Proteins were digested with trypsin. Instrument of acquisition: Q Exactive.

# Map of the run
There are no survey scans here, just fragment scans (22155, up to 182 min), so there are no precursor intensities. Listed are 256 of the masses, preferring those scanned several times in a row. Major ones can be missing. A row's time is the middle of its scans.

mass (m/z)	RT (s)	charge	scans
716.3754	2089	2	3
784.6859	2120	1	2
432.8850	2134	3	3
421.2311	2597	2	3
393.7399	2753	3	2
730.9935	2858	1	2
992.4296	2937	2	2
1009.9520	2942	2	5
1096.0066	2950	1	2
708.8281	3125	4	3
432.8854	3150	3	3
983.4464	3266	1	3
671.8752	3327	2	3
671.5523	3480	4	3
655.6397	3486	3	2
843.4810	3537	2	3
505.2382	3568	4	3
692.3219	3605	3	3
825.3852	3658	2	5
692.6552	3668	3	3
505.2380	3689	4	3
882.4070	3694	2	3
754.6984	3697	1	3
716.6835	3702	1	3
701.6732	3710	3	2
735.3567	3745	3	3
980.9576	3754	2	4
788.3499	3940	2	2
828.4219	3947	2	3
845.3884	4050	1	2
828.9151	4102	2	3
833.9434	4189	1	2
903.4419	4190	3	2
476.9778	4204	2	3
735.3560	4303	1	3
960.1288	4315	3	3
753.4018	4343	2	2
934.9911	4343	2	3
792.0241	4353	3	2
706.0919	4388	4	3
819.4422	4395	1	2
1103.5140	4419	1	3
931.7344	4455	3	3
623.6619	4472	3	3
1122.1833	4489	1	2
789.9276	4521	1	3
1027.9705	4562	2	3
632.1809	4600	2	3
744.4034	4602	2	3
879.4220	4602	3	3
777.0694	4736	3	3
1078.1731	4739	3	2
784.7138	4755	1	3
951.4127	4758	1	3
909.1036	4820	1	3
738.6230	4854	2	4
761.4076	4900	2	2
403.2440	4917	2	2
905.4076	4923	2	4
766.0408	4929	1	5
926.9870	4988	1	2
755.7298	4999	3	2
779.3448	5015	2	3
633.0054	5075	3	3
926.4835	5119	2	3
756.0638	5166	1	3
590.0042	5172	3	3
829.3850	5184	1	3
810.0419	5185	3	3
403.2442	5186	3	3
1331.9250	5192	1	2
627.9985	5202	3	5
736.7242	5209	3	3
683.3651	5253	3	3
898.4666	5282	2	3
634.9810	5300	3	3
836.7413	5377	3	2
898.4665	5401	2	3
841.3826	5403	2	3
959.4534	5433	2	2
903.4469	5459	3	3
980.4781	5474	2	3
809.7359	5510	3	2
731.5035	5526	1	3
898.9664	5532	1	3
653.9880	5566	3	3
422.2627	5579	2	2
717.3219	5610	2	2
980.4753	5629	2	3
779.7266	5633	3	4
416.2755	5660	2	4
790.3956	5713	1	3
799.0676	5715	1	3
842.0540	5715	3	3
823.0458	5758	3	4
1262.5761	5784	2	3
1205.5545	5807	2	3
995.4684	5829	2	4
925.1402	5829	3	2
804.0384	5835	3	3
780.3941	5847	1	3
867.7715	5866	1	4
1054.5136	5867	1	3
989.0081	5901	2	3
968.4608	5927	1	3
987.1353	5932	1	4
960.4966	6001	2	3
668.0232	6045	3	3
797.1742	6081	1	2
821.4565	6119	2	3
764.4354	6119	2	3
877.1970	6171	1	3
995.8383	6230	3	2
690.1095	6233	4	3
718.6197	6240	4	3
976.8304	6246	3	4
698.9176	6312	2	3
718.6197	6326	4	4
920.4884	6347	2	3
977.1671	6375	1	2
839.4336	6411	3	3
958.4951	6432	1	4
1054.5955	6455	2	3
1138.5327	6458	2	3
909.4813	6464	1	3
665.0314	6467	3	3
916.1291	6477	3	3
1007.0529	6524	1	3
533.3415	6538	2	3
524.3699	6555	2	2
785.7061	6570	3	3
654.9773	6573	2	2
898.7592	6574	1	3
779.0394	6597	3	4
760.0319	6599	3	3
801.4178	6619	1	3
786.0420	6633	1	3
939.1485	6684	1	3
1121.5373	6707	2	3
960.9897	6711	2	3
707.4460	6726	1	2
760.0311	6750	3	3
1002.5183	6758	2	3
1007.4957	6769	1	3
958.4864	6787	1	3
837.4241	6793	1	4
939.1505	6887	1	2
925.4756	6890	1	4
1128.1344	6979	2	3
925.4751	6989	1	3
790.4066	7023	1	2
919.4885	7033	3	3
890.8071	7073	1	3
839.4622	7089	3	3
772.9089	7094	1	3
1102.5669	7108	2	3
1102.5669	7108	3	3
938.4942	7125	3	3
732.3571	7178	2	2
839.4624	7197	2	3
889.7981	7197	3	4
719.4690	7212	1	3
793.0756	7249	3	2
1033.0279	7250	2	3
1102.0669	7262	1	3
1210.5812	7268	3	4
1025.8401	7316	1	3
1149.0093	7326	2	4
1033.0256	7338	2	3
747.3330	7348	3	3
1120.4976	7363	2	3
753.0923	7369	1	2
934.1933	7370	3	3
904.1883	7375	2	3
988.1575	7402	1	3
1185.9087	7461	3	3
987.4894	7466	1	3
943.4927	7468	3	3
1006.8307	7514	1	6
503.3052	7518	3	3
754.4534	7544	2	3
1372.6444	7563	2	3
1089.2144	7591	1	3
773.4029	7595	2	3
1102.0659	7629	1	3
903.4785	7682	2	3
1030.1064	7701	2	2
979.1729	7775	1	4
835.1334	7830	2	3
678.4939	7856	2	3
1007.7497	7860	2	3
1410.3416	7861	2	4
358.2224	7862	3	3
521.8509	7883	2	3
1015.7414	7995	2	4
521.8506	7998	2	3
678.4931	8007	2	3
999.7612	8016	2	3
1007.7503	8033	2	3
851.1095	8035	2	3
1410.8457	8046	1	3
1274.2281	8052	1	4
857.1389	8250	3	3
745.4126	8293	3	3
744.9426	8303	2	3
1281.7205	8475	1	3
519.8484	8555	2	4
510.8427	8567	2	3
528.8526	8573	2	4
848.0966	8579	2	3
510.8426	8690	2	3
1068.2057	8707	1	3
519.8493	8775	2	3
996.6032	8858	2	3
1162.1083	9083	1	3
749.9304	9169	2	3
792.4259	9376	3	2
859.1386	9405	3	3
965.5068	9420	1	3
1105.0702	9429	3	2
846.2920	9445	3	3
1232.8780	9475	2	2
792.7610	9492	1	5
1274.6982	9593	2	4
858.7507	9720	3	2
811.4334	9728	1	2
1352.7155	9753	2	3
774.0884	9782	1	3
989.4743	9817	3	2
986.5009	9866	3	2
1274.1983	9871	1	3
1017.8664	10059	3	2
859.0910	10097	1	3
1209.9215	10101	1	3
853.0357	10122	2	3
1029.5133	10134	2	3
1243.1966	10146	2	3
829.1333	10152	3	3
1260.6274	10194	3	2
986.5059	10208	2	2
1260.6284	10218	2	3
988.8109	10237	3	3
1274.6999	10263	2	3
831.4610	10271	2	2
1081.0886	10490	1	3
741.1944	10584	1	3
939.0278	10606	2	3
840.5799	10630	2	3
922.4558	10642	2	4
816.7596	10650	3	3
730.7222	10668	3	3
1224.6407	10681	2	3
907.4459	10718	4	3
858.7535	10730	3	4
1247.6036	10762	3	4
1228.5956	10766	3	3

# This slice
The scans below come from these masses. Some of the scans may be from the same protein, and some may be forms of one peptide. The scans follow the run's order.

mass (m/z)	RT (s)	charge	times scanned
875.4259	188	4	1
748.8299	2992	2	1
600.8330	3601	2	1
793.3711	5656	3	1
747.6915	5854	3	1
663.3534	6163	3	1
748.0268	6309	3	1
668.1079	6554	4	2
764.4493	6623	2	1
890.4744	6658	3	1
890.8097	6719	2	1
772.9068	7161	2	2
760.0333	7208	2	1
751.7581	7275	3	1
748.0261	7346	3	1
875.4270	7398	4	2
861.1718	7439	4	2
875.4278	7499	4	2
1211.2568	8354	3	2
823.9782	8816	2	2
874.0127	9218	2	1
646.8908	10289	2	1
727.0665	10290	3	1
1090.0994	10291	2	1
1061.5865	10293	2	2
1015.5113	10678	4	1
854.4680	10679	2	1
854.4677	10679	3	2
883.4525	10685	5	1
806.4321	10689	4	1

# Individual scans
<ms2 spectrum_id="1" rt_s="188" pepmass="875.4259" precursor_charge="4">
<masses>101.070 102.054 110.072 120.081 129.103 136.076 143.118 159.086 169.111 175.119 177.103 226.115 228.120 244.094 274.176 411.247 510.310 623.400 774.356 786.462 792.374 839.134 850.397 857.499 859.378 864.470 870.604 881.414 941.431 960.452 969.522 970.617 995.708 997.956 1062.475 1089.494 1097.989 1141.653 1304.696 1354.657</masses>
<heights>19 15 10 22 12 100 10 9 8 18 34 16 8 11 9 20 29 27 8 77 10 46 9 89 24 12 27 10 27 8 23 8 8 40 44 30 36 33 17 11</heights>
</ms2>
Annotated peaks:
y1 +R: 175.119
y3 +HV: 411.247
y4 +V: 510.310
y5 +I: 623.400
y6 +Y: 786.462
y7 +A: 857.499
y10 +GNL: 1141.653
y11 +Y: 1304.696
b6: 792.374
b8 +PA: 960.452
b9 +E: 1089.494
b17++: 997.956
b18++ +E: 1062.475
b19++ +A: 1097.989
b6-H2O: 774.356
b15-H2O++: 850.397
a1: 177.103
internal NE: 244.094
immonium Q: 101.070
immonium E: 102.054
immonium H: 110.072
immonium F: 120.081
immonium Y: 136.076
Proposed peptide: (cam)-FPQFSQPAEGYHGTIYNEAYGNLAYIVHVR 0.30; else another sequence or form 0.70
Source protein: Homocysteine/cysteine synthase (MET17, P06106, Saccharomyces cerevisiae), if the peptide is right

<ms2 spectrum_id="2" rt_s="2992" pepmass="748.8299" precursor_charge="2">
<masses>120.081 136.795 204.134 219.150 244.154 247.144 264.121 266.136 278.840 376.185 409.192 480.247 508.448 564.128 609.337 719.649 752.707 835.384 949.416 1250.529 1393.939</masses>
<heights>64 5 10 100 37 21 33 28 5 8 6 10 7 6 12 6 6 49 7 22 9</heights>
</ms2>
Annotated peaks:
y1 +K(cam): 204.134
y3 +FE: 480.247
y6 +PEE: 835.384
y10: 1250.529
b2 +FV: 247.144
b3 +E: 376.185
y6-H2O++: 409.192
a2: 219.150
immonium F: 120.081
Proposed peptide: FVEGDNPEEFEK(cam) 0.25; else FVEGDNPEEFE(cam)K 0.15; else another sequence or form 0.60
Localization is not certain.
Source protein: Homocysteine/cysteine synthase (MET17, P06106, Saccharomyces cerevisiae), if the peptide is right

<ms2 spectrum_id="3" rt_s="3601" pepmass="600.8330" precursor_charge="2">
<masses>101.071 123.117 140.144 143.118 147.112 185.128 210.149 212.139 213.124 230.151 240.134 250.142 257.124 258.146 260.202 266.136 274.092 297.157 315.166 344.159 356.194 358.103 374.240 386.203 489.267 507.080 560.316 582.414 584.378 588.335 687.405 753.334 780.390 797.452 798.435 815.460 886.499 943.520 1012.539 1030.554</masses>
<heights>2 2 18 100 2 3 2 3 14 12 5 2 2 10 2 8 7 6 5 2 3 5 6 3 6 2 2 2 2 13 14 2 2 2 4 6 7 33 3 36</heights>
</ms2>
Annotated peaks:
y1 +K: 147.112
y3 +NL: 374.240
y4 +D: 489.267
y5 +V: 588.335
y6 +V: 687.405
y7 +Q: 815.460
y8 +A: 886.499
y9 +G: 943.520
y10 +S: 1030.554
b2 +(cam)-LS: 258.146
b3 +G: 315.166
b4 +A: 386.203
y7-H2O: 797.452
y7-NH3: 798.435
y10-H2O: 1012.539
b2-H2O: 240.134
b3-H2O: 297.157
a1: 143.118
a2: 230.151
internal GAQ: 257.124
internal SGAQ: 344.159
internal GAQV: 356.194
immonium Q: 101.071
Proposed peptide: (cam)-LSGAQVVDNLK 0.80; else another sequence or form 0.20
Source protein: Homocysteine/cysteine synthase (MET17, P06106, Saccharomyces cerevisiae), if the peptide is right

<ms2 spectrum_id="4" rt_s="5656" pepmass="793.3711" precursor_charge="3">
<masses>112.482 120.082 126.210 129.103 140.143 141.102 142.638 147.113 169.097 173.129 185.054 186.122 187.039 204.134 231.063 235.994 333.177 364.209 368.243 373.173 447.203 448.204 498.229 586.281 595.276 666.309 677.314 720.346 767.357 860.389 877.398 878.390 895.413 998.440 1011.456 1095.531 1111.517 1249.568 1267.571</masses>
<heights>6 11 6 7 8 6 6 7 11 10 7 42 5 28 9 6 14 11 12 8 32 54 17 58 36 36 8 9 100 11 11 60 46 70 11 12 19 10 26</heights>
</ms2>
Annotated peaks:
y1 +K: 147.113
y2 +G: 204.134
y3 +E: 333.177
y4 +D: 448.204
y5 +F: 595.276
y6 +A: 666.309
y7 +T: 767.357
y8 +Q: 895.413
y10 +SL: 1095.531
y12 +GD: 1267.571
b2 +DD: 231.063
b5 +VK(cam)A: 586.281
b9: 998.440
b10 +L: 1111.517
y1-H2O: 129.103
y2-H2O: 186.122
y8-H2O: 877.398
y8-NH3: 878.390
y12-H2O: 1249.568
internal AP-CO: 141.102
internal AP: 169.097
internal LGDS: 373.173
immonium F: 120.082
Proposed peptide: DDVK(cam)APEGELGDSLQTAFDEGK 0.45; else (cam)-DDVKAPEGELGDSLQTAFDEGK 0.10; else DD(cam)VKAPEGELGDSLQTAFDEGK 0.10; else D(cam)DVKAPEGELGDSLQTAFDEGK 0.10; else another sequence or form 0.25
Localization is not certain.
Source protein: Eukaryotic translation initiation factor 5A-1 (HYP2, P23301, Saccharomyces cerevisiae), if the peptide is right

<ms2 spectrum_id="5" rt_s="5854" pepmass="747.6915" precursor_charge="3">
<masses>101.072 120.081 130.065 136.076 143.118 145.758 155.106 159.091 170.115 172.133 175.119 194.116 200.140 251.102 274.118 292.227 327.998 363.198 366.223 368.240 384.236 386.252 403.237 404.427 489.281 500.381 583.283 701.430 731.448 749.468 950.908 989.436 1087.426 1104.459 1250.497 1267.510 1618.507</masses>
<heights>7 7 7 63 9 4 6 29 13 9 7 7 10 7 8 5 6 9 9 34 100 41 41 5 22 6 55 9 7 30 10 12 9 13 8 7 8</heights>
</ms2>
Annotated peaks:
y1 +R: 175.119
y3 +ST: 363.198
y5 +GY: 583.283
y8 +NEY: 989.436
y9 +D: 1104.459
y10 +Y: 1267.510
b3 +FVK(gg): 489.281
b5 +LV: 701.430
y9-NH3: 1087.426
y10-NH3: 1250.497
immonium F: 120.081
immonium Y: 136.076
immonium W: 159.091
Proposed peptide: FVK(gg)LVSWYDNEYGYSTR 0.99
Source protein: Glyceraldehyde-3-phosphate dehydrogenase 3 (TDH3, P00359, Saccharomyces cerevisiae) (or a close relative)

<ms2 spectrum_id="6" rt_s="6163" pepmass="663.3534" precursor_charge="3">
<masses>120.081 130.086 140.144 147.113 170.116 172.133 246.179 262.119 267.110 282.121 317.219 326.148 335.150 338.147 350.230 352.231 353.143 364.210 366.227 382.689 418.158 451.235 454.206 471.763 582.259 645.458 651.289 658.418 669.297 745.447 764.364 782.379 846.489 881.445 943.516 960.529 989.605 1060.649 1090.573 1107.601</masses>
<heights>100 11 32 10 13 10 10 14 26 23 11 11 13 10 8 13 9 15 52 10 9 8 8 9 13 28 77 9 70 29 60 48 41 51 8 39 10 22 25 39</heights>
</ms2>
Annotated peaks:
y1 +K: 147.113
y2 +V: 246.179
y3 +A: 317.219
y6 +DIL: 658.418
y7 +S: 745.447
y8 +T: 846.489
y9 +N: 960.529
y10 +F: 1107.601
b2 +(cam)-SH: 282.121
b4 +AT: 454.206
b5 +Q: 582.259
b6 +S: 669.297
b6++: 335.150
b7 +L: 782.379
b8 +V: 881.445
y1-NH3: 130.086
y9-NH3: 943.516
y9-H2O++: 471.763
y10-NH3: 1090.573
b6-H2O: 651.289
b6-H2O++: 326.148
b7-H2O: 764.364
b7-H2O++: 382.689
internal FN: 262.119
internal NTSD: 418.158
immonium F: 120.081
Proposed peptide: (cam)-SHATQSLVFNTSDILAVK 0.40; else SH(cam)ATQSLVFNTSDILAVK 0.35; else another sequence or form 0.25
Localization is not certain.
Source protein: ATP-dependent 6-phosphofructokinase subunit beta (PFK2, P16862, Saccharomyces cerevisiae), if the peptide is right

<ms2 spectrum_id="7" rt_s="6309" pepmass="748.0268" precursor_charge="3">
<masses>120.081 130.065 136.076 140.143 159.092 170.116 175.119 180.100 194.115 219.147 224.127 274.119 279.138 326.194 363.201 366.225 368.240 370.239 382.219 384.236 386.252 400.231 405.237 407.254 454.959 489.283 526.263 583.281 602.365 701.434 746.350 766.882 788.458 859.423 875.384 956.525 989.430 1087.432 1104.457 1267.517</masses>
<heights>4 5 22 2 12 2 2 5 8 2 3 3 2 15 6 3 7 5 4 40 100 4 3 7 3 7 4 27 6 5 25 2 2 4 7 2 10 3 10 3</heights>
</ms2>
Annotated peaks:
y1 +R: 175.119
y3 +ST: 363.201
y4 +Y: 526.263
y5 +G: 583.281
y6 +Y: 746.350
y7 +E: 875.384
y8 +N: 989.430
y9 +D: 1104.457
y10 +Y: 1267.517
b3 +FVK(gg): 489.283
b4 +L: 602.365
b5 +V: 701.434
b6 +S: 788.458
y9-NH3: 1087.432
b7-H2O: 956.525
a2: 219.147
internal SW: 274.119
immonium F: 120.081
immonium Y: 136.076
immonium W: 159.092
Proposed peptide: FVK(gg)LVSWYDNEYGYSTR isolated at M+1 0.99
Source protein: Glyceraldehyde-3-phosphate dehydrogenase 3 (TDH3, P00359, Saccharomyces cerevisiae) (or a close relative)

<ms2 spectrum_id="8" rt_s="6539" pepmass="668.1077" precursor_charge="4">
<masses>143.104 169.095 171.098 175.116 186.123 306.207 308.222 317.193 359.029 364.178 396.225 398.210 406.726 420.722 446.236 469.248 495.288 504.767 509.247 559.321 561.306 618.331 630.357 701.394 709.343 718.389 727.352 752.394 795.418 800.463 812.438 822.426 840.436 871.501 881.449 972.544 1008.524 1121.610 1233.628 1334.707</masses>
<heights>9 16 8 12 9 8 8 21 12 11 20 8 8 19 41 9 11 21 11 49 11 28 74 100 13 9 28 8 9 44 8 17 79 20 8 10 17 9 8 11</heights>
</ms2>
Annotated peaks:
y3 +AAR: 317.193
y4 +E: 446.236
y5 +L: 559.321
y6 +A: 630.357
y7 +A: 701.394
y8 +V: 800.463
y9 +A: 871.501
y10 +T: 972.544
b3 +EHK(gg): 509.247
b5 +FA: 727.352
b5++: 364.178
b6 +I: 840.436
b6++: 420.722
b7++ +P: 469.248
b8 +A: 1008.524
b8++: 504.767
b9 +I: 1121.610
b9++: 561.306
b10++ +N: 618.331
b12++ +VT: 718.389
b5-H2O: 709.343
b6-H2O: 822.426
a6: 812.438
precursor++: 1334.707
internal PA: 169.095
internal PAIN: 396.225
Proposed peptide: EHK(gg)FAIPAINVTSSSTAVAALEAAR isolated at M+1 0.99
Source protein: Fructose-bisphosphate aldolase (FBA1, P14540, Saccharomyces cerevisiae)

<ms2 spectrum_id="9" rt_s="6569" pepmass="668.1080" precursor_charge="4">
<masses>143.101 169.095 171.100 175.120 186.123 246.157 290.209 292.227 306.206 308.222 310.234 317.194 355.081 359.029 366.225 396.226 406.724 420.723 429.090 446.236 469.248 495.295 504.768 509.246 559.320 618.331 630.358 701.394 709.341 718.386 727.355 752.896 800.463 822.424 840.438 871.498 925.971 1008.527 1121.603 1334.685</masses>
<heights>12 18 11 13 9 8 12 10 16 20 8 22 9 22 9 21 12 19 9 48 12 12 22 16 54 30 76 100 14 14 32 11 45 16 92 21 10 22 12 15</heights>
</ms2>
Annotated peaks:
y1 +R: 175.120
y2 +A: 246.157
y3 +A: 317.194
y4 +E: 446.236
y5 +L: 559.320
y6 +A: 630.358
y7 +A: 701.394
y8 +V: 800.463
y9 +A: 871.498
y14: 1334.685
b3 +EHK(gg): 509.246
b5 +FA: 727.355
b6 +I: 840.438
b6++: 420.723
b7++ +P: 469.248
b8 +A: 1008.527
b8++: 504.768
b9 +I: 1121.603
b10++ +N: 618.331
b12++ +VT: 718.386
b5-H2O: 709.341
b6-H2O: 822.424
b13-H2O++: 752.896
b17-H2O++: 925.971
internal PA: 169.095
internal PAIN: 396.226
internal PAINV: 495.295
Proposed peptide: EHK(gg)FAIPAINVTSSSTAVAALEAAR isolated at M+1 0.99
Source protein: Fructose-bisphosphate aldolase (FBA1, P14540, Saccharomyces cerevisiae)

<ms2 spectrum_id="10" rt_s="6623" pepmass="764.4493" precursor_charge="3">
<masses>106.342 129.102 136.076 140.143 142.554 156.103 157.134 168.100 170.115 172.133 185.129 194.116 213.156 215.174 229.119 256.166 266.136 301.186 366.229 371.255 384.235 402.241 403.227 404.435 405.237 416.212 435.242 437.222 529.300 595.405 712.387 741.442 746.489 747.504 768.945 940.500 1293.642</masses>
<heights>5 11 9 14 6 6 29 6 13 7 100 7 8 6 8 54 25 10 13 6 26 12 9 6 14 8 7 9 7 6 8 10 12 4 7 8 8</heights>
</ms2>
Annotated peaks:
y3 +GPK: 301.186
y4 +D: 416.212
y5 +I: 529.300
y7 +VL: 741.442
b2 +LA: 185.129
b3 +A: 256.166
y1-H2O: 129.102
a2: 157.134
internal VE: 229.119
Proposed peptide: LAAIVEIIDQK(gg)K(gg)VLIDGPK 0.25; else another sequence or form 0.75
Source protein: Large ribosomal subunit protein eL14A (RPL14A, P36105, Saccharomyces cerevisiae) (or a close relative), if the peptide is right

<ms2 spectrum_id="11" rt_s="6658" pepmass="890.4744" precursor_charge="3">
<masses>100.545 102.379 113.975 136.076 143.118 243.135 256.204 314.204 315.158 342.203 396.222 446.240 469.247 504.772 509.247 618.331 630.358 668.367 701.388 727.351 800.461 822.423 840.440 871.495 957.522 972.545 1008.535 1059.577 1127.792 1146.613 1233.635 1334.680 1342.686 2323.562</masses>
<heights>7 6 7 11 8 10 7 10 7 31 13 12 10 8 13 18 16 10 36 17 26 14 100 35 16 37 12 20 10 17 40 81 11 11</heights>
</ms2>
Annotated peaks:
y4: 446.240
y6 +AL: 630.358
y7 +A: 701.388
y8 +V: 800.461
y9 +A: 871.495
y10 +T: 972.545
y11 +S: 1059.577
y12 +S: 1146.613
y13 +S: 1233.635
y14 +T: 1334.680
b3 +EHK(gg): 509.247
b5 +FA: 727.351
b6 +I: 840.440
b7++ +P: 469.247
b8 +A: 1008.535
b8++: 504.772
b10++ +IN: 618.331
b6-H2O: 822.423
internal LE: 243.135
internal PAIN: 396.222
Proposed peptide: EHK(gg)FAIPAINVTSSSTAVAALEAAR isolated at M+1 0.99
Source protein: Fructose-bisphosphate aldolase (FBA1, P14540, Saccharomyces cerevisiae)

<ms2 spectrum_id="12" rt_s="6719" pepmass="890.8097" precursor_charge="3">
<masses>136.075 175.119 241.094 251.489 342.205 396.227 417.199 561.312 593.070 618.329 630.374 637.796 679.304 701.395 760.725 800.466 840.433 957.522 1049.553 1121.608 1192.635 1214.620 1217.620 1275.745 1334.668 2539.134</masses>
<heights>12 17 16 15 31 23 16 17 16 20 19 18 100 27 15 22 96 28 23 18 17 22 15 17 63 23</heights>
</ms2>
Annotated peaks:
y1 +R: 175.119
y7: 701.395
y8 +V: 800.466
b6: 840.433
b9 +PAI: 1121.608
b9++: 561.312
b10++ +N: 618.329
y23-H2O++: 1192.635
internal PAIN: 396.227
Proposed peptide: EHK(gg)FAIPAINVTSSSTAVAALEAAR isolated at M+2 0.90
Source protein: Fructose-bisphosphate aldolase (FBA1, P14540, Saccharomyces cerevisiae)

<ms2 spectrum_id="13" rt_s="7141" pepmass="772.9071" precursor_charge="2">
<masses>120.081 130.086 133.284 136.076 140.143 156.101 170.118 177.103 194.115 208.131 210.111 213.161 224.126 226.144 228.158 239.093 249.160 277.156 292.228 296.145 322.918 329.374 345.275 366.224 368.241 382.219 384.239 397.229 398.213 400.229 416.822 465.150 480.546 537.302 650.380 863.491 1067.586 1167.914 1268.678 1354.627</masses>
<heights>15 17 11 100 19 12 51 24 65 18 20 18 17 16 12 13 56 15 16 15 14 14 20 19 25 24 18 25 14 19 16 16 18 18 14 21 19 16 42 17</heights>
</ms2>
Annotated peaks:
y5: 537.302
y6 +L: 650.380
y9 +GGV: 863.491
y11 +GF: 1067.586
y13 +SN: 1268.678
b2 +YL: 277.156
y1-NH3: 130.086
y7-H2O++: 366.224
a2: 249.160
immonium F: 120.081
immonium Y: 136.076
Proposed peptide: YLSNGFGGVLSFGVK 0.90
Source protein: Homocysteine/cysteine synthase (MET17, P06106, Saccharomyces cerevisiae)

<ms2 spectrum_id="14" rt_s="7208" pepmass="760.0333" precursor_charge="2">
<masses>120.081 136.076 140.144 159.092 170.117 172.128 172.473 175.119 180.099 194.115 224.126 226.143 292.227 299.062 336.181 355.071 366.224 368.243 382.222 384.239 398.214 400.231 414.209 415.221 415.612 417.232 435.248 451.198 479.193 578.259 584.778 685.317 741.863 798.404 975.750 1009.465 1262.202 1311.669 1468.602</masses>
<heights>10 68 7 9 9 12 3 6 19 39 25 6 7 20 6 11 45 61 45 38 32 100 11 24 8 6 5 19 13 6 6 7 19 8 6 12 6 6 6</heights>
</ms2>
Annotated peaks: no assignments
Proposed peptide: none found

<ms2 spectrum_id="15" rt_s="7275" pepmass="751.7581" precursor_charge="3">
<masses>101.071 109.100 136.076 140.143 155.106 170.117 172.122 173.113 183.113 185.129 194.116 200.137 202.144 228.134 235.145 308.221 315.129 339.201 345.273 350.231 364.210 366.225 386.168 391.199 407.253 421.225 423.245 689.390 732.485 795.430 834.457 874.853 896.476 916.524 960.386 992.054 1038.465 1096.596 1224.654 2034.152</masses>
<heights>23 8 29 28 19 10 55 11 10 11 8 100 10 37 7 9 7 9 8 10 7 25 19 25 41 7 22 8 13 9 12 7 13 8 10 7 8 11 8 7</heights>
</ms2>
Annotated peaks:
y6: 795.430
y7 +T: 896.476
y9 +SL: 1096.596
y10 +Q: 1224.654
b2 +NL: 228.134
b3 +Y: 391.199
b6++ +VIK(gg): 423.245
b7 +A: 916.524
a2: 200.137
immonium Q: 101.071
immonium Y: 136.076
Proposed peptide: NLYVIK(gg)ALQSLTSKGYVK(gg) 0.30; else NLYVIK(gg)ALQSLTSK(gg)GYVK 0.10; else another sequence or form 0.60
Localization is not certain.
Source protein: Small ribosomal subunit protein eS10A (RPS10A, Q08745, Saccharomyces cerevisiae) (or a close relative), if the peptide is right

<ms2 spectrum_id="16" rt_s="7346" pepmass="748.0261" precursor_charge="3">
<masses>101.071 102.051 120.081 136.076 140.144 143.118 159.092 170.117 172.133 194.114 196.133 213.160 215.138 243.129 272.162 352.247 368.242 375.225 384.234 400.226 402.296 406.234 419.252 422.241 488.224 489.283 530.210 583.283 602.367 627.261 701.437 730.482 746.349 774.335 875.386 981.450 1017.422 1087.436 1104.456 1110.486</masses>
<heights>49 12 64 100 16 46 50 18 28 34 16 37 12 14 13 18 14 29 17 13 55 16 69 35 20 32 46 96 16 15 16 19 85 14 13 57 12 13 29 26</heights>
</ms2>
Annotated peaks:
y5: 583.283
y6 +Y: 746.349
y7 +E: 875.386
y9 +DN: 1104.456
b3 +FVK(gg): 489.283
b4 +L: 602.367
b5 +V: 701.437
y9-NH3: 1087.436
internal LV: 213.160
immonium F: 120.081
immonium Y: 136.076
immonium W: 159.092
Proposed peptide: FVK(gg)LVSWYDNEYGYSTR isolated at M+1 0.90
Source protein: Glyceraldehyde-3-phosphate dehydrogenase 3 (TDH3, P00359, Saccharomyces cerevisiae) (or a close relative)

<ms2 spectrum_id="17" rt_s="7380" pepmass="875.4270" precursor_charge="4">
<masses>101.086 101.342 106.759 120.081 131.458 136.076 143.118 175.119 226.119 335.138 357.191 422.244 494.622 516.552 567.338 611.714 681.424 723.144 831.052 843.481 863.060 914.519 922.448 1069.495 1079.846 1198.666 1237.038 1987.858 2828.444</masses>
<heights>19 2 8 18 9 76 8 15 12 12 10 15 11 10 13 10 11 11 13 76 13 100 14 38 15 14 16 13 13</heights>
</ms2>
Annotated peaks:
y1 +R: 175.119
y4 +VH(cam)V: 567.338
y6 +YI: 843.481
y6++: 422.244
y7 +A: 914.519
y10 +GNL: 1198.666
internal PQ: 226.119
immonium F: 120.081
immonium Y: 136.076
Proposed peptide: FPQFSQPAEGYHGTIYNEAYGNLAYIVH(cam)VR 0.40; else another sequence or form 0.60
Source protein: Homocysteine/cysteine synthase (MET17, P06106, Saccharomyces cerevisiae), if the peptide is right

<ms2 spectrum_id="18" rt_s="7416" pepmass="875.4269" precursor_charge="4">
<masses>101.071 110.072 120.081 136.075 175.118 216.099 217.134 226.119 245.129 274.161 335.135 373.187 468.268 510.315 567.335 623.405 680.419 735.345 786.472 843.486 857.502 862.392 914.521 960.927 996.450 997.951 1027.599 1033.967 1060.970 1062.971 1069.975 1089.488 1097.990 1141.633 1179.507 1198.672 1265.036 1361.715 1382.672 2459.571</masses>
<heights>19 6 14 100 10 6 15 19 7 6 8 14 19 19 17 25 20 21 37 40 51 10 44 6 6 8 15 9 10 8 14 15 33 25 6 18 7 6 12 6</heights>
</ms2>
Annotated peaks:
y1 +R: 175.118
y3 +H(cam)V: 468.268
y4 +V: 567.335
y5 +I: 680.419
y6 +Y: 843.486
y7 +A: 914.521
y8 +L: 1027.599
y9 +N: 1141.633
y10 +G: 1198.672
y11 +Y: 1361.715
y24++: 1382.672
b2 +FP: 245.129
b3 +Q: 373.187
b6 +FSQ: 735.345
b10: 1089.488
b18++: 1033.967
b21++ +AYG: 1179.507
b17-NH3++: 960.927
b19-NH3++: 1060.970
a2: 217.134
internal SQ: 216.099
internal PQ: 226.119
internal YGN: 335.135
immonium Q: 101.071
immonium H: 110.072
immonium F: 120.081
immonium Y: 136.075
Proposed peptide: FPQFSQPAEGYHGTIYNEAYGNLAYIVH(cam)VR 0.75; else another sequence or form 0.25
Source protein: Homocysteine/cysteine synthase (MET17, P06106, Saccharomyces cerevisiae), if the peptide is right

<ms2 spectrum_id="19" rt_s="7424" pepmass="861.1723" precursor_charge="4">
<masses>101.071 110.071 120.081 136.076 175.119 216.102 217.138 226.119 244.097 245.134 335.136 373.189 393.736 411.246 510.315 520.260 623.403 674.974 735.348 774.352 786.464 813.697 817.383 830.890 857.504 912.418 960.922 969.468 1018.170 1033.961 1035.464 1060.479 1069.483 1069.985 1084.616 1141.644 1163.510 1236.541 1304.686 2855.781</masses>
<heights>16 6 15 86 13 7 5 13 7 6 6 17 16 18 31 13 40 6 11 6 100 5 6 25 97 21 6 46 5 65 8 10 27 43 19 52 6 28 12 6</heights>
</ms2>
Annotated peaks:
y1 +R: 175.119
y3 +HV: 411.246
y4 +V: 510.315
y5 +I: 623.403
y6 +Y: 786.464
y6++: 393.736
y7 +A: 857.504
y9 +NL: 1084.616
y10 +G: 1141.644
y11 +Y: 1304.686
b3 +FPQ: 373.189
b4 +F: 520.260
b6 +SQ: 735.348
b14++: 774.352
b15++ +I: 830.890
b16++ +Y: 912.418
b18++ +NE: 1033.961
b19++ +A: 1069.483
b22++ +YGN: 1236.541
b17-NH3++: 960.922
b19-H2O++: 1060.479
internal PQ: 226.119
internal YGN: 335.136
immonium Q: 101.071
immonium H: 110.071
immonium F: 120.081
immonium Y: 136.076
b19++ 13C: 1069.985
Proposed peptide: FPQFSQPAEGYHGTIYNEAYGNLAYIVHVR 0.95
Source protein: Homocysteine/cysteine synthase (MET17, P06106, Saccharomyces cerevisiae)

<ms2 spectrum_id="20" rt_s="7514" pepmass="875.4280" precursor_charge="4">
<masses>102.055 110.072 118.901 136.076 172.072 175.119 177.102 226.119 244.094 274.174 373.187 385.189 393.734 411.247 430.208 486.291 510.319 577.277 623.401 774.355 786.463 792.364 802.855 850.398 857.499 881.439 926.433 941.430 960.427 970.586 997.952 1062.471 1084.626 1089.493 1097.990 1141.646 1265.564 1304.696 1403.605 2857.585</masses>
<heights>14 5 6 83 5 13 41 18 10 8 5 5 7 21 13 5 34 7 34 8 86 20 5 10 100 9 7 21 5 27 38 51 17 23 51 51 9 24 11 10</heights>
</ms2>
Compared with scan 19, the neutral mass is about 57.02 Da heavier. Shared peaks include scan 19's y4, y5, y6, y6++, y7, y9, y10 and y11. Shifted by that mass, divided by the ion's charge: scan 19's b3 to 430.208, b4 to 577.277, b6 to 792.364, b14++ to 802.855, b18++ to 1062.471.
Annotated peaks:
y1 +R: 175.119
y3 +HV: 411.247
y4 +V: 510.319
y5 +I: 623.401
y6 +Y: 786.463
y6++: 393.734
y7 +A: 857.499
y8 +L: 970.586
y9 +N: 1084.626
y10 +G: 1141.646
y11 +Y: 1304.696
b3 +(cam)-FPQ: 430.208
b4 +F: 577.277
b6 +SQ: 792.364
b9 +PAE: 1089.493
b14++: 802.855
b17++ +IYN: 997.952
b18++ +E: 1062.471
b19++ +A: 1097.990
b6-H2O: 774.355
b15-H2O++: 850.398
a1: 177.102
internal GN: 172.072
internal PQ: 226.119
internal NE: 244.094
internal PQF: 373.187
immonium E: 102.055
immonium H: 110.072
immonium Y: 136.076
Proposed peptide: (cam)-FPQFSQPAEGYHGTIYNEAYGNLAYIVHVR 0.65; else another sequence or form 0.35
Source protein: Homocysteine/cysteine synthase (MET17, P06106, Saccharomyces cerevisiae), if the peptide is right

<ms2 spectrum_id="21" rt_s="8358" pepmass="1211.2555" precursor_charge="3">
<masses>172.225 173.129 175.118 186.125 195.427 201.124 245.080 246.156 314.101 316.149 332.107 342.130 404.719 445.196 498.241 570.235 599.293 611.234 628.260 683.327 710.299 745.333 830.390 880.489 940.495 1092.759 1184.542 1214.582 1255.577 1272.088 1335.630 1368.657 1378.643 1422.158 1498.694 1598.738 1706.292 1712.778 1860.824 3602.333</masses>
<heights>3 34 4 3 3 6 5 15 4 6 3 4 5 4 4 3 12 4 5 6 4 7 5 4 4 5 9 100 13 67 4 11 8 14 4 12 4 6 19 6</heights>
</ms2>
Annotated peaks:
y1 +R: 175.118
y2 +A: 246.156
y4 +HD: 498.241
y5 +T: 599.293
y8 +DLL: 940.495
y10 +DE: 1184.542
y11 +A: 1255.577
y12 +L: 1368.657
y14 +TE: 1598.738
y16 +FD: 1860.824
y21++: 1214.582
y22++ +D: 1272.088
y24++ +NV: 1378.643
y25++ +S: 1422.158
y7-NH3++: 404.719
a2: 186.125
internal TV-CO: 173.129
internal TV: 201.124
internal TVD: 316.149
internal DES: 332.107
internal PDE: 342.130
Proposed peptide: NVKTVDESNVDPDELLFDTELADEDLLTHDAR isolated at M+3 0.85; else another sequence or form 0.15
Source protein: Zuotin (ZUO1, P32527, Saccharomyces cerevisiae)

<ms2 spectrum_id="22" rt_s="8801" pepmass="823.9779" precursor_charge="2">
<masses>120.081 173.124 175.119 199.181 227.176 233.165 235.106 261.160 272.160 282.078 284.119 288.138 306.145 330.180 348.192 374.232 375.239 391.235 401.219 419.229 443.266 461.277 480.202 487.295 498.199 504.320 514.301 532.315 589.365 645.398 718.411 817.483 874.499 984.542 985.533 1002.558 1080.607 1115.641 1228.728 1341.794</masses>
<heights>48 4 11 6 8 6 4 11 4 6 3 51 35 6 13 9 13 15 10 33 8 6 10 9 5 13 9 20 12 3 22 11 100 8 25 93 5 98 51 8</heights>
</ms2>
Annotated peaks:
y1 +R: 175.119
y3 +SL: 375.239
y5 +TL: 589.365
y6 +E: 718.411
y7 +V: 817.483
y8 +G: 874.499
y9 +Q: 1002.558
y10 +L: 1115.641
y11 +L: 1228.728
b3 +ASF: 306.145
b4 +L: 419.229
b5 +L: 532.315
b6 +L: 645.398
y9-H2O: 984.542
y9-NH3: 985.533
b3-H2O: 288.138
b4-H2O: 401.219
b5-H2O: 514.301
a4: 391.235
a5: 504.320
internal LL-CO: 199.181
internal LL: 227.176
internal FL-CO: 233.165
internal SF: 235.106
internal FL: 261.160
internal SFL-H2O: 330.180
internal SFL: 348.192
internal SFLL: 461.277
immonium F: 120.081
Proposed peptide: ASFLLLQGVETLSLR 0.99
Source protein: Homocysteine/cysteine synthase (MET17, P06106, Saccharomyces cerevisiae)

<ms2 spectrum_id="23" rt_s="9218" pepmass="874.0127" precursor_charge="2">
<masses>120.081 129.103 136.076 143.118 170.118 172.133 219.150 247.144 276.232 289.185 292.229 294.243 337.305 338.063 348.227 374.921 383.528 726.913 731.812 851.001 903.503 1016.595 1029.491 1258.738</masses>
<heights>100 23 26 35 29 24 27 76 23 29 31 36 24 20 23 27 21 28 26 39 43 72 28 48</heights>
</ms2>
Annotated peaks:
y3 +AAK: 289.185
y9: 903.503
y10 +L: 1016.595
y11 +K(gg): 1258.738
b2 +FV: 247.144
y1-H2O: 129.103
a2: 219.150
immonium F: 120.081
Proposed peptide: FVLQK(gg)LLTTIADAAK isolated at M+1 0.90
Source protein: Pyruvate decarboxylase isozyme 1 (PDC1, P06169, Saccharomyces cerevisiae)

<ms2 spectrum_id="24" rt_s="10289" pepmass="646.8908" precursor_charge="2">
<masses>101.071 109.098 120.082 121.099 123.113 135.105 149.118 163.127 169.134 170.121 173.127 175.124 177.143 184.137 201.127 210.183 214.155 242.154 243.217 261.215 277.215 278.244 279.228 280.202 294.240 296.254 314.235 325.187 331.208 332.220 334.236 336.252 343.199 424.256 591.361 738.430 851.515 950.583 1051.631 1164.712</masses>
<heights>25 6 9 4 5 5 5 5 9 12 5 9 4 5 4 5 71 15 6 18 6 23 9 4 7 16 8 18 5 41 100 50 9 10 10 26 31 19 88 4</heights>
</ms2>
Annotated peaks:
y3 +GVR: 331.208
y5 +FI: 591.361
y6 +F: 738.430
y7 +L: 851.515
y8 +V: 950.583
y9 +T: 1051.631
y10 +I: 1164.712
b3 +(cam)-AIT: 343.199
b3-H2O: 325.187
b4-H2O: 424.256
a1: 101.071
a2: 214.155
immonium F: 120.082
Proposed peptide: (cam)-AITVLFFIGVR 0.80; else another sequence or form 0.20
Source protein: Fatty acid synthase subunit beta (FAS1, P07149, Saccharomyces cerevisiae), if the peptide is right

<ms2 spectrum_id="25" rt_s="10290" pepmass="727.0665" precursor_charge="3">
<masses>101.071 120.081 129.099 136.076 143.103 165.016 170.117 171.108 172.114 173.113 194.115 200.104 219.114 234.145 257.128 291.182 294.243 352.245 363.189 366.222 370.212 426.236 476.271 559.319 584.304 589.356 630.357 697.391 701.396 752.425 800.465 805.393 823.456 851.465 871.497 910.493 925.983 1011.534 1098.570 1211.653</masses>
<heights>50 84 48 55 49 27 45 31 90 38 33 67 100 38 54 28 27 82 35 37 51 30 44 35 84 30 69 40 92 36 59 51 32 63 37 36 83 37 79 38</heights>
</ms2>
Annotated peaks:
y2 +SK: 234.145
y3 +E: 363.189
y4 +I: 476.271
y5 +L: 589.356
y6 +Y: 752.425
y7 +A: 823.456
y8 +S: 910.493
y9 +T: 1011.534
y10 +S: 1098.570
y11 +L: 1211.653
b2 +(cam)-AA: 200.104
b3 +G: 257.128
b4 +L: 370.212
b6 +VD: 584.304
b7 +I: 697.391
b9-H2O: 851.465
a1: 101.071
immonium Y: 136.076
Proposed peptide: (cam)-AAGLVDIATVLSTSAYLIESK 0.70; else another sequence or form 0.30
Source protein: ATP phosphoribosyltransferase (HIS1, P00498, Saccharomyces cerevisiae), if the peptide is right

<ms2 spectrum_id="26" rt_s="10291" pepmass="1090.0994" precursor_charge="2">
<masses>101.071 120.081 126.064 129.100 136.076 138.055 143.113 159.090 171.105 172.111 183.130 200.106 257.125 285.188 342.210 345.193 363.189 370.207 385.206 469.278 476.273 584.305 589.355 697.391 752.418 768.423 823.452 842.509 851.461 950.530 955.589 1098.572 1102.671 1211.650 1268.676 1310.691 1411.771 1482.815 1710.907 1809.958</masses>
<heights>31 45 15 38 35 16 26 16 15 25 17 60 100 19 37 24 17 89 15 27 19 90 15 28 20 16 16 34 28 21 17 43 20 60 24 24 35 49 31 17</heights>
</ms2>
Annotated peaks:
y3 +ESK: 363.189
y4 +I: 476.273
y5 +L: 589.355
y6 +Y: 752.418
y7 +A: 823.452
y10 +STS: 1098.572
y11 +L: 1211.650
y13 +TV: 1411.771
y14 +A: 1482.815
y16 +DI: 1710.907
y17 +V: 1809.958
b2 +(cam)-AA: 200.106
b3 +G: 257.125
b4 +L: 370.207
b5 +V: 469.278
b6 +D: 584.305
b7 +I: 697.391
b8 +A: 768.423
b9-H2O: 851.461
b10-H2O: 950.530
a1: 101.071
a2: 172.111
internal GLVD: 385.206
immonium Y: 136.076
Proposed peptide: (cam)-AAGLVDIATVLSTSAYLIESK 0.75; else another sequence or form 0.25
Source protein: ATP phosphoribosyltransferase (HIS1, P00498, Saccharomyces cerevisiae), if the peptide is right

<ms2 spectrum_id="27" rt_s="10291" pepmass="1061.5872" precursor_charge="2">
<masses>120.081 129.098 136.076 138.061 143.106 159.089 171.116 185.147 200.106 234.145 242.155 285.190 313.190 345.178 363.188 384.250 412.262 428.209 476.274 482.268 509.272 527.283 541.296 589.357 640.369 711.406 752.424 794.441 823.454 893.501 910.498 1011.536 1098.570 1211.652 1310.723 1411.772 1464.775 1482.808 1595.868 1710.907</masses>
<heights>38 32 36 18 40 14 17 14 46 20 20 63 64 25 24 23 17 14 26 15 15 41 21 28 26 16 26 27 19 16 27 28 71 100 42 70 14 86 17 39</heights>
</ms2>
Annotated peaks:
y2 +SK: 234.145
y3 +E: 363.188
y4 +I: 476.274
y5 +L: 589.357
y6 +Y: 752.424
y7 +A: 823.454
y8 +S: 910.498
y9 +T: 1011.536
y10 +S: 1098.570
y11 +L: 1211.652
y12 +V: 1310.723
y13 +T: 1411.772
y14 +A: 1482.808
y16 +DI: 1710.907
b3 +AAG: 200.106
b4 +L: 313.190
b5 +V: 412.262
b6 +D: 527.283
b7 +I: 640.369
b8 +A: 711.406
y3-H2O: 345.178
b6-H2O: 509.272
b9-H2O: 794.441
b10-H2O: 893.501
a4: 285.190
immonium Y: 136.076
Proposed peptide: AAGLVDIATVLSTSAYLIESK 0.99
Source protein: ATP phosphoribosyltransferase (HIS1, P00498, Saccharomyces cerevisiae)

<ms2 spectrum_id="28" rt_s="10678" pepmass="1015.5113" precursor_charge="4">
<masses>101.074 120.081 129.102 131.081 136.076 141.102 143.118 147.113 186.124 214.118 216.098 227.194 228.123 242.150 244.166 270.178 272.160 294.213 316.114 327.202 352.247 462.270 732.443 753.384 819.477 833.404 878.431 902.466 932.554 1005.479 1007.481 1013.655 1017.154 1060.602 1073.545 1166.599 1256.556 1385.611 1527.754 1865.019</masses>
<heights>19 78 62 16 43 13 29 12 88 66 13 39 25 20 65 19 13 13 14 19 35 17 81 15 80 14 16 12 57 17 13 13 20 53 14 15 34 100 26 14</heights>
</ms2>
Annotated peaks:
y1 +K: 147.113
y5: 732.443
y6 +S: 819.477
y7 +L: 932.554
y8 +Q: 1060.602
b3 +GVL: 270.178
b4 +G: 327.202
b10: 1005.479
a2: 129.102
internal SAG: 216.098
internal AGI: 242.150
internal EDA: 316.114
immonium F: 120.081
immonium Y: 136.076
Proposed peptide: GVLGYTEDAVVSSDFLGDSHSSIFDASAGIQLSPK(gg)FVK isolated at M+1 0.60; else another sequence or form 0.40
Source protein: Glyceraldehyde-3-phosphate dehydrogenase 3 (TDH3, P00359, Saccharomyces cerevisiae), if the peptide is right

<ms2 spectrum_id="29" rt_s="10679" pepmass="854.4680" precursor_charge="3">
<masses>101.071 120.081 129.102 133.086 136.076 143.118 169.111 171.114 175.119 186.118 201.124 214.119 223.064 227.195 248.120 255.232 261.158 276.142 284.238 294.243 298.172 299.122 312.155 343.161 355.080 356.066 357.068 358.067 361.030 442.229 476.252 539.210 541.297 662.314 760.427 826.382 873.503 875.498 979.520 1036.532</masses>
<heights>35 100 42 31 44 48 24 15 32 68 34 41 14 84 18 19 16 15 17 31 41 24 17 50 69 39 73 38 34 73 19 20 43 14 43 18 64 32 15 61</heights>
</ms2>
Annotated peaks: no assignments
Proposed peptide: no confident match

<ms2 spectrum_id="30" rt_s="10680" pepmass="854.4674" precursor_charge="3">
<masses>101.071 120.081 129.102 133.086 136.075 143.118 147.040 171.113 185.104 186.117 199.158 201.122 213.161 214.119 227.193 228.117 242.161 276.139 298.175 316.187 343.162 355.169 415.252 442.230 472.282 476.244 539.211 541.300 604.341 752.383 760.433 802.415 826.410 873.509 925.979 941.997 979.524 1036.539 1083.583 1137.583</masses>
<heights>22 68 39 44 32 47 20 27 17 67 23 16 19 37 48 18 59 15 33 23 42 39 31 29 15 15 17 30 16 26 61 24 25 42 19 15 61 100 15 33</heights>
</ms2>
Annotated peaks:
y7: 826.410
y9 +PI: 1036.539
y10 +T: 1137.583
b3 +TTI: 316.187
b4 +V: 415.252
y1-H2O: 129.102
y15-NH3++: 802.415
b3-H2O: 298.175
Proposed peptide: TTIVVVAEGAIAADLTPISPSDVH(cam)K 0.30; else TTIVVVAEGAIAADLTPISPSD(cam)VHK 0.05; else another sequence or form 0.65
Localization is not certain.
Source protein: ATP-dependent 6-phosphofructokinase subunit beta (PFK2, P16862, Saccharomyces cerevisiae), if the peptide is right

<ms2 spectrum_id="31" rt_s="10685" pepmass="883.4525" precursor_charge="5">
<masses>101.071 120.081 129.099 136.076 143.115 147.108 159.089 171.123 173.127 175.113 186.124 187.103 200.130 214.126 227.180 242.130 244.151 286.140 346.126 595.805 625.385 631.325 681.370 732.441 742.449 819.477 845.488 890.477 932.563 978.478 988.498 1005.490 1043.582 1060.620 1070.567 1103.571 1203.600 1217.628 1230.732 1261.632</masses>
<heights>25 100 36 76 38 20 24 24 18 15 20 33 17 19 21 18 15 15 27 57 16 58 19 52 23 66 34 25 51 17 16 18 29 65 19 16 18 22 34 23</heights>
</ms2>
Annotated peaks:
y5: 732.441
y6 +S: 819.477
y7 +L: 932.563
y8 +Q: 1060.620
y10 +GI: 1230.732
b7: 845.488
b10++ +TED: 595.805
b11 +A: 1261.632
b11++: 631.325
y8-NH3: 1043.582
internal DAV: 286.140
internal TED: 346.126
immonium Q: 101.071
immonium F: 120.081
immonium Y: 136.076
Proposed peptide: LK(gg)GVLGYTEDAVVSSDFLGDSHSSIFDASAGIQLSPK(gg)FVK 0.30; else another sequence or form 0.70
Source protein: Glyceraldehyde-3-phosphate dehydrogenase 3 (TDH3, P00359, Saccharomyces cerevisiae), if the peptide is right

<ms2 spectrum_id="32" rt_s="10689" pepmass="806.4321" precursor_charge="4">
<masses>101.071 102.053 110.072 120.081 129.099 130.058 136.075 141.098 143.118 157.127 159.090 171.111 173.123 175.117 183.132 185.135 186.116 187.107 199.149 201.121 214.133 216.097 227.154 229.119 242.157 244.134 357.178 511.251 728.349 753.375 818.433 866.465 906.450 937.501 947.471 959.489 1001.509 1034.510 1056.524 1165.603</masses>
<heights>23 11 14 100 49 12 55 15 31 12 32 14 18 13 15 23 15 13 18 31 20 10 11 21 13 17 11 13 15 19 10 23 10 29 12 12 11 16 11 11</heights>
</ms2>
Annotated peaks:
y1 +R: 175.117
y8: 818.433
y9 +E: 947.471
y10 +S: 1034.510
b2 +DI: 229.119
a2: 201.121
immonium E: 102.053
immonium H: 110.072
Proposed peptide: DIVGAVLK(gg)ATDGGAHGVINVSVSEAAIEASTR isolated at M+1 0.55; else another sequence or form 0.45
Source protein: Alcohol dehydrogenase 1 (ADH1, P00330, Saccharomyces cerevisiae), if the peptide is right

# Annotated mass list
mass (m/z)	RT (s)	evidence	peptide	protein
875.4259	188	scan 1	(cam)-FPQFSQPAEGYHGTIYNEAYGNLAYIVHVR (only a guess)	MET17, if the peptide is right
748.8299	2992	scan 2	FVEGDNPEEFEK(cam) (only a guess)	MET17, if the peptide is right
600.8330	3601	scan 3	(cam)-LSGAQVVDNLK (uncertain)	MET17, if the peptide is right
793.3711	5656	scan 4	DDVK(cam)APEGELGDSLQTAFDEGK (only a guess)	HYP2, if the peptide is right
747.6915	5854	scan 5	FVK(gg)LVSWYDNEYGYSTR	TDH3 (or a close relative)
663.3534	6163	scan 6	(cam)-SHATQSLVFNTSDILAVK (only a guess)	PFK2, if the peptide is right
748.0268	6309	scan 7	FVK(gg)LVSWYDNEYGYSTR isolated at M+1	TDH3 (or a close relative)
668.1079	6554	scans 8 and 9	EHK(gg)FAIPAINVTSSSTAVAALEAAR isolated at M+1	FBA1
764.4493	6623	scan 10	LAAIVEIIDQK(gg)K(gg)VLIDGPK (only a guess)	RPL14A (or a close relative), if the peptide is right
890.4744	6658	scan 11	EHK(gg)FAIPAINVTSSSTAVAALEAAR isolated at M+1	FBA1
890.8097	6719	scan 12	EHK(gg)FAIPAINVTSSSTAVAALEAAR isolated at M+2	FBA1
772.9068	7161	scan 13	YLSNGFGGVLSFGVK	MET17
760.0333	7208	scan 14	no label	-
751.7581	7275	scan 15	NLYVIK(gg)ALQSLTSKGYVK(gg) (only a guess)	RPS10A (or a close relative), if the peptide is right
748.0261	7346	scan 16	FVK(gg)LVSWYDNEYGYSTR isolated at M+1	TDH3 (or a close relative)
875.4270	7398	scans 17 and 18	FPQFSQPAEGYHGTIYNEAYGNLAYIVH(cam)VR (uncertain)	MET17, if the peptide is right
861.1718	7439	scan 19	FPQFSQPAEGYHGTIYNEAYGNLAYIVHVR	MET17
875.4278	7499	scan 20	(cam)-FPQFSQPAEGYHGTIYNEAYGNLAYIVHVR (uncertain)	MET17, if the peptide is right
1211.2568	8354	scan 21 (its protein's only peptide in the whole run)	NVKTVDESNVDPDELLFDTELADEDLLTHDAR isolated at M+3	ZUO1 (rests on one peptide)
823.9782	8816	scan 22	ASFLLLQGVETLSLR	MET17
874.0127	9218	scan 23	FVLQK(gg)LLTTIADAAK isolated at M+1	PDC1
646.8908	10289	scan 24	(cam)-AITVLFFIGVR (uncertain)	FAS1, if the peptide is right
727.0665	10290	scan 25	(cam)-AAGLVDIATVLSTSAYLIESK (uncertain)	HIS1, if the peptide is right
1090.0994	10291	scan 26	(cam)-AAGLVDIATVLSTSAYLIESK (uncertain)	HIS1, if the peptide is right
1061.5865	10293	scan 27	AAGLVDIATVLSTSAYLIESK	HIS1
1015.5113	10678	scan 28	GVLGYTEDAVVSSDFLGDSHSSIFDASAGIQLSPK(gg)FVK isolated at M+1 (uncertain)	TDH3, if the peptide is right
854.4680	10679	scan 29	no label	-
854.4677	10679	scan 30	TTIVVVAEGAIAADLTPISPSDVH(cam)K (only a guess)	PFK2, if the peptide is right
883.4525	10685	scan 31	LK(gg)GVLGYTEDAVVSSDFLGDSHSSIFDASAGIQLSPK(gg)FVK (only a guess)	TDH3, if the peptide is right
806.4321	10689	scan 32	DIVGAVLK(gg)ATDGGAHGVINVSVSEAAIEASTR isolated at M+1 (uncertain)	ADH1, if the peptide is right

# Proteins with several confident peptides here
- Scans 13, 19 and 22: 3 peptides of Homocysteine/cysteine synthase (MET17, P06106, Saccharomyces cerevisiae). These scans cover residues 237-266, 281-295 and 336-350 of its 444 residues. Scans 1, 2, 3, 17, 18 and 20 may belong here too.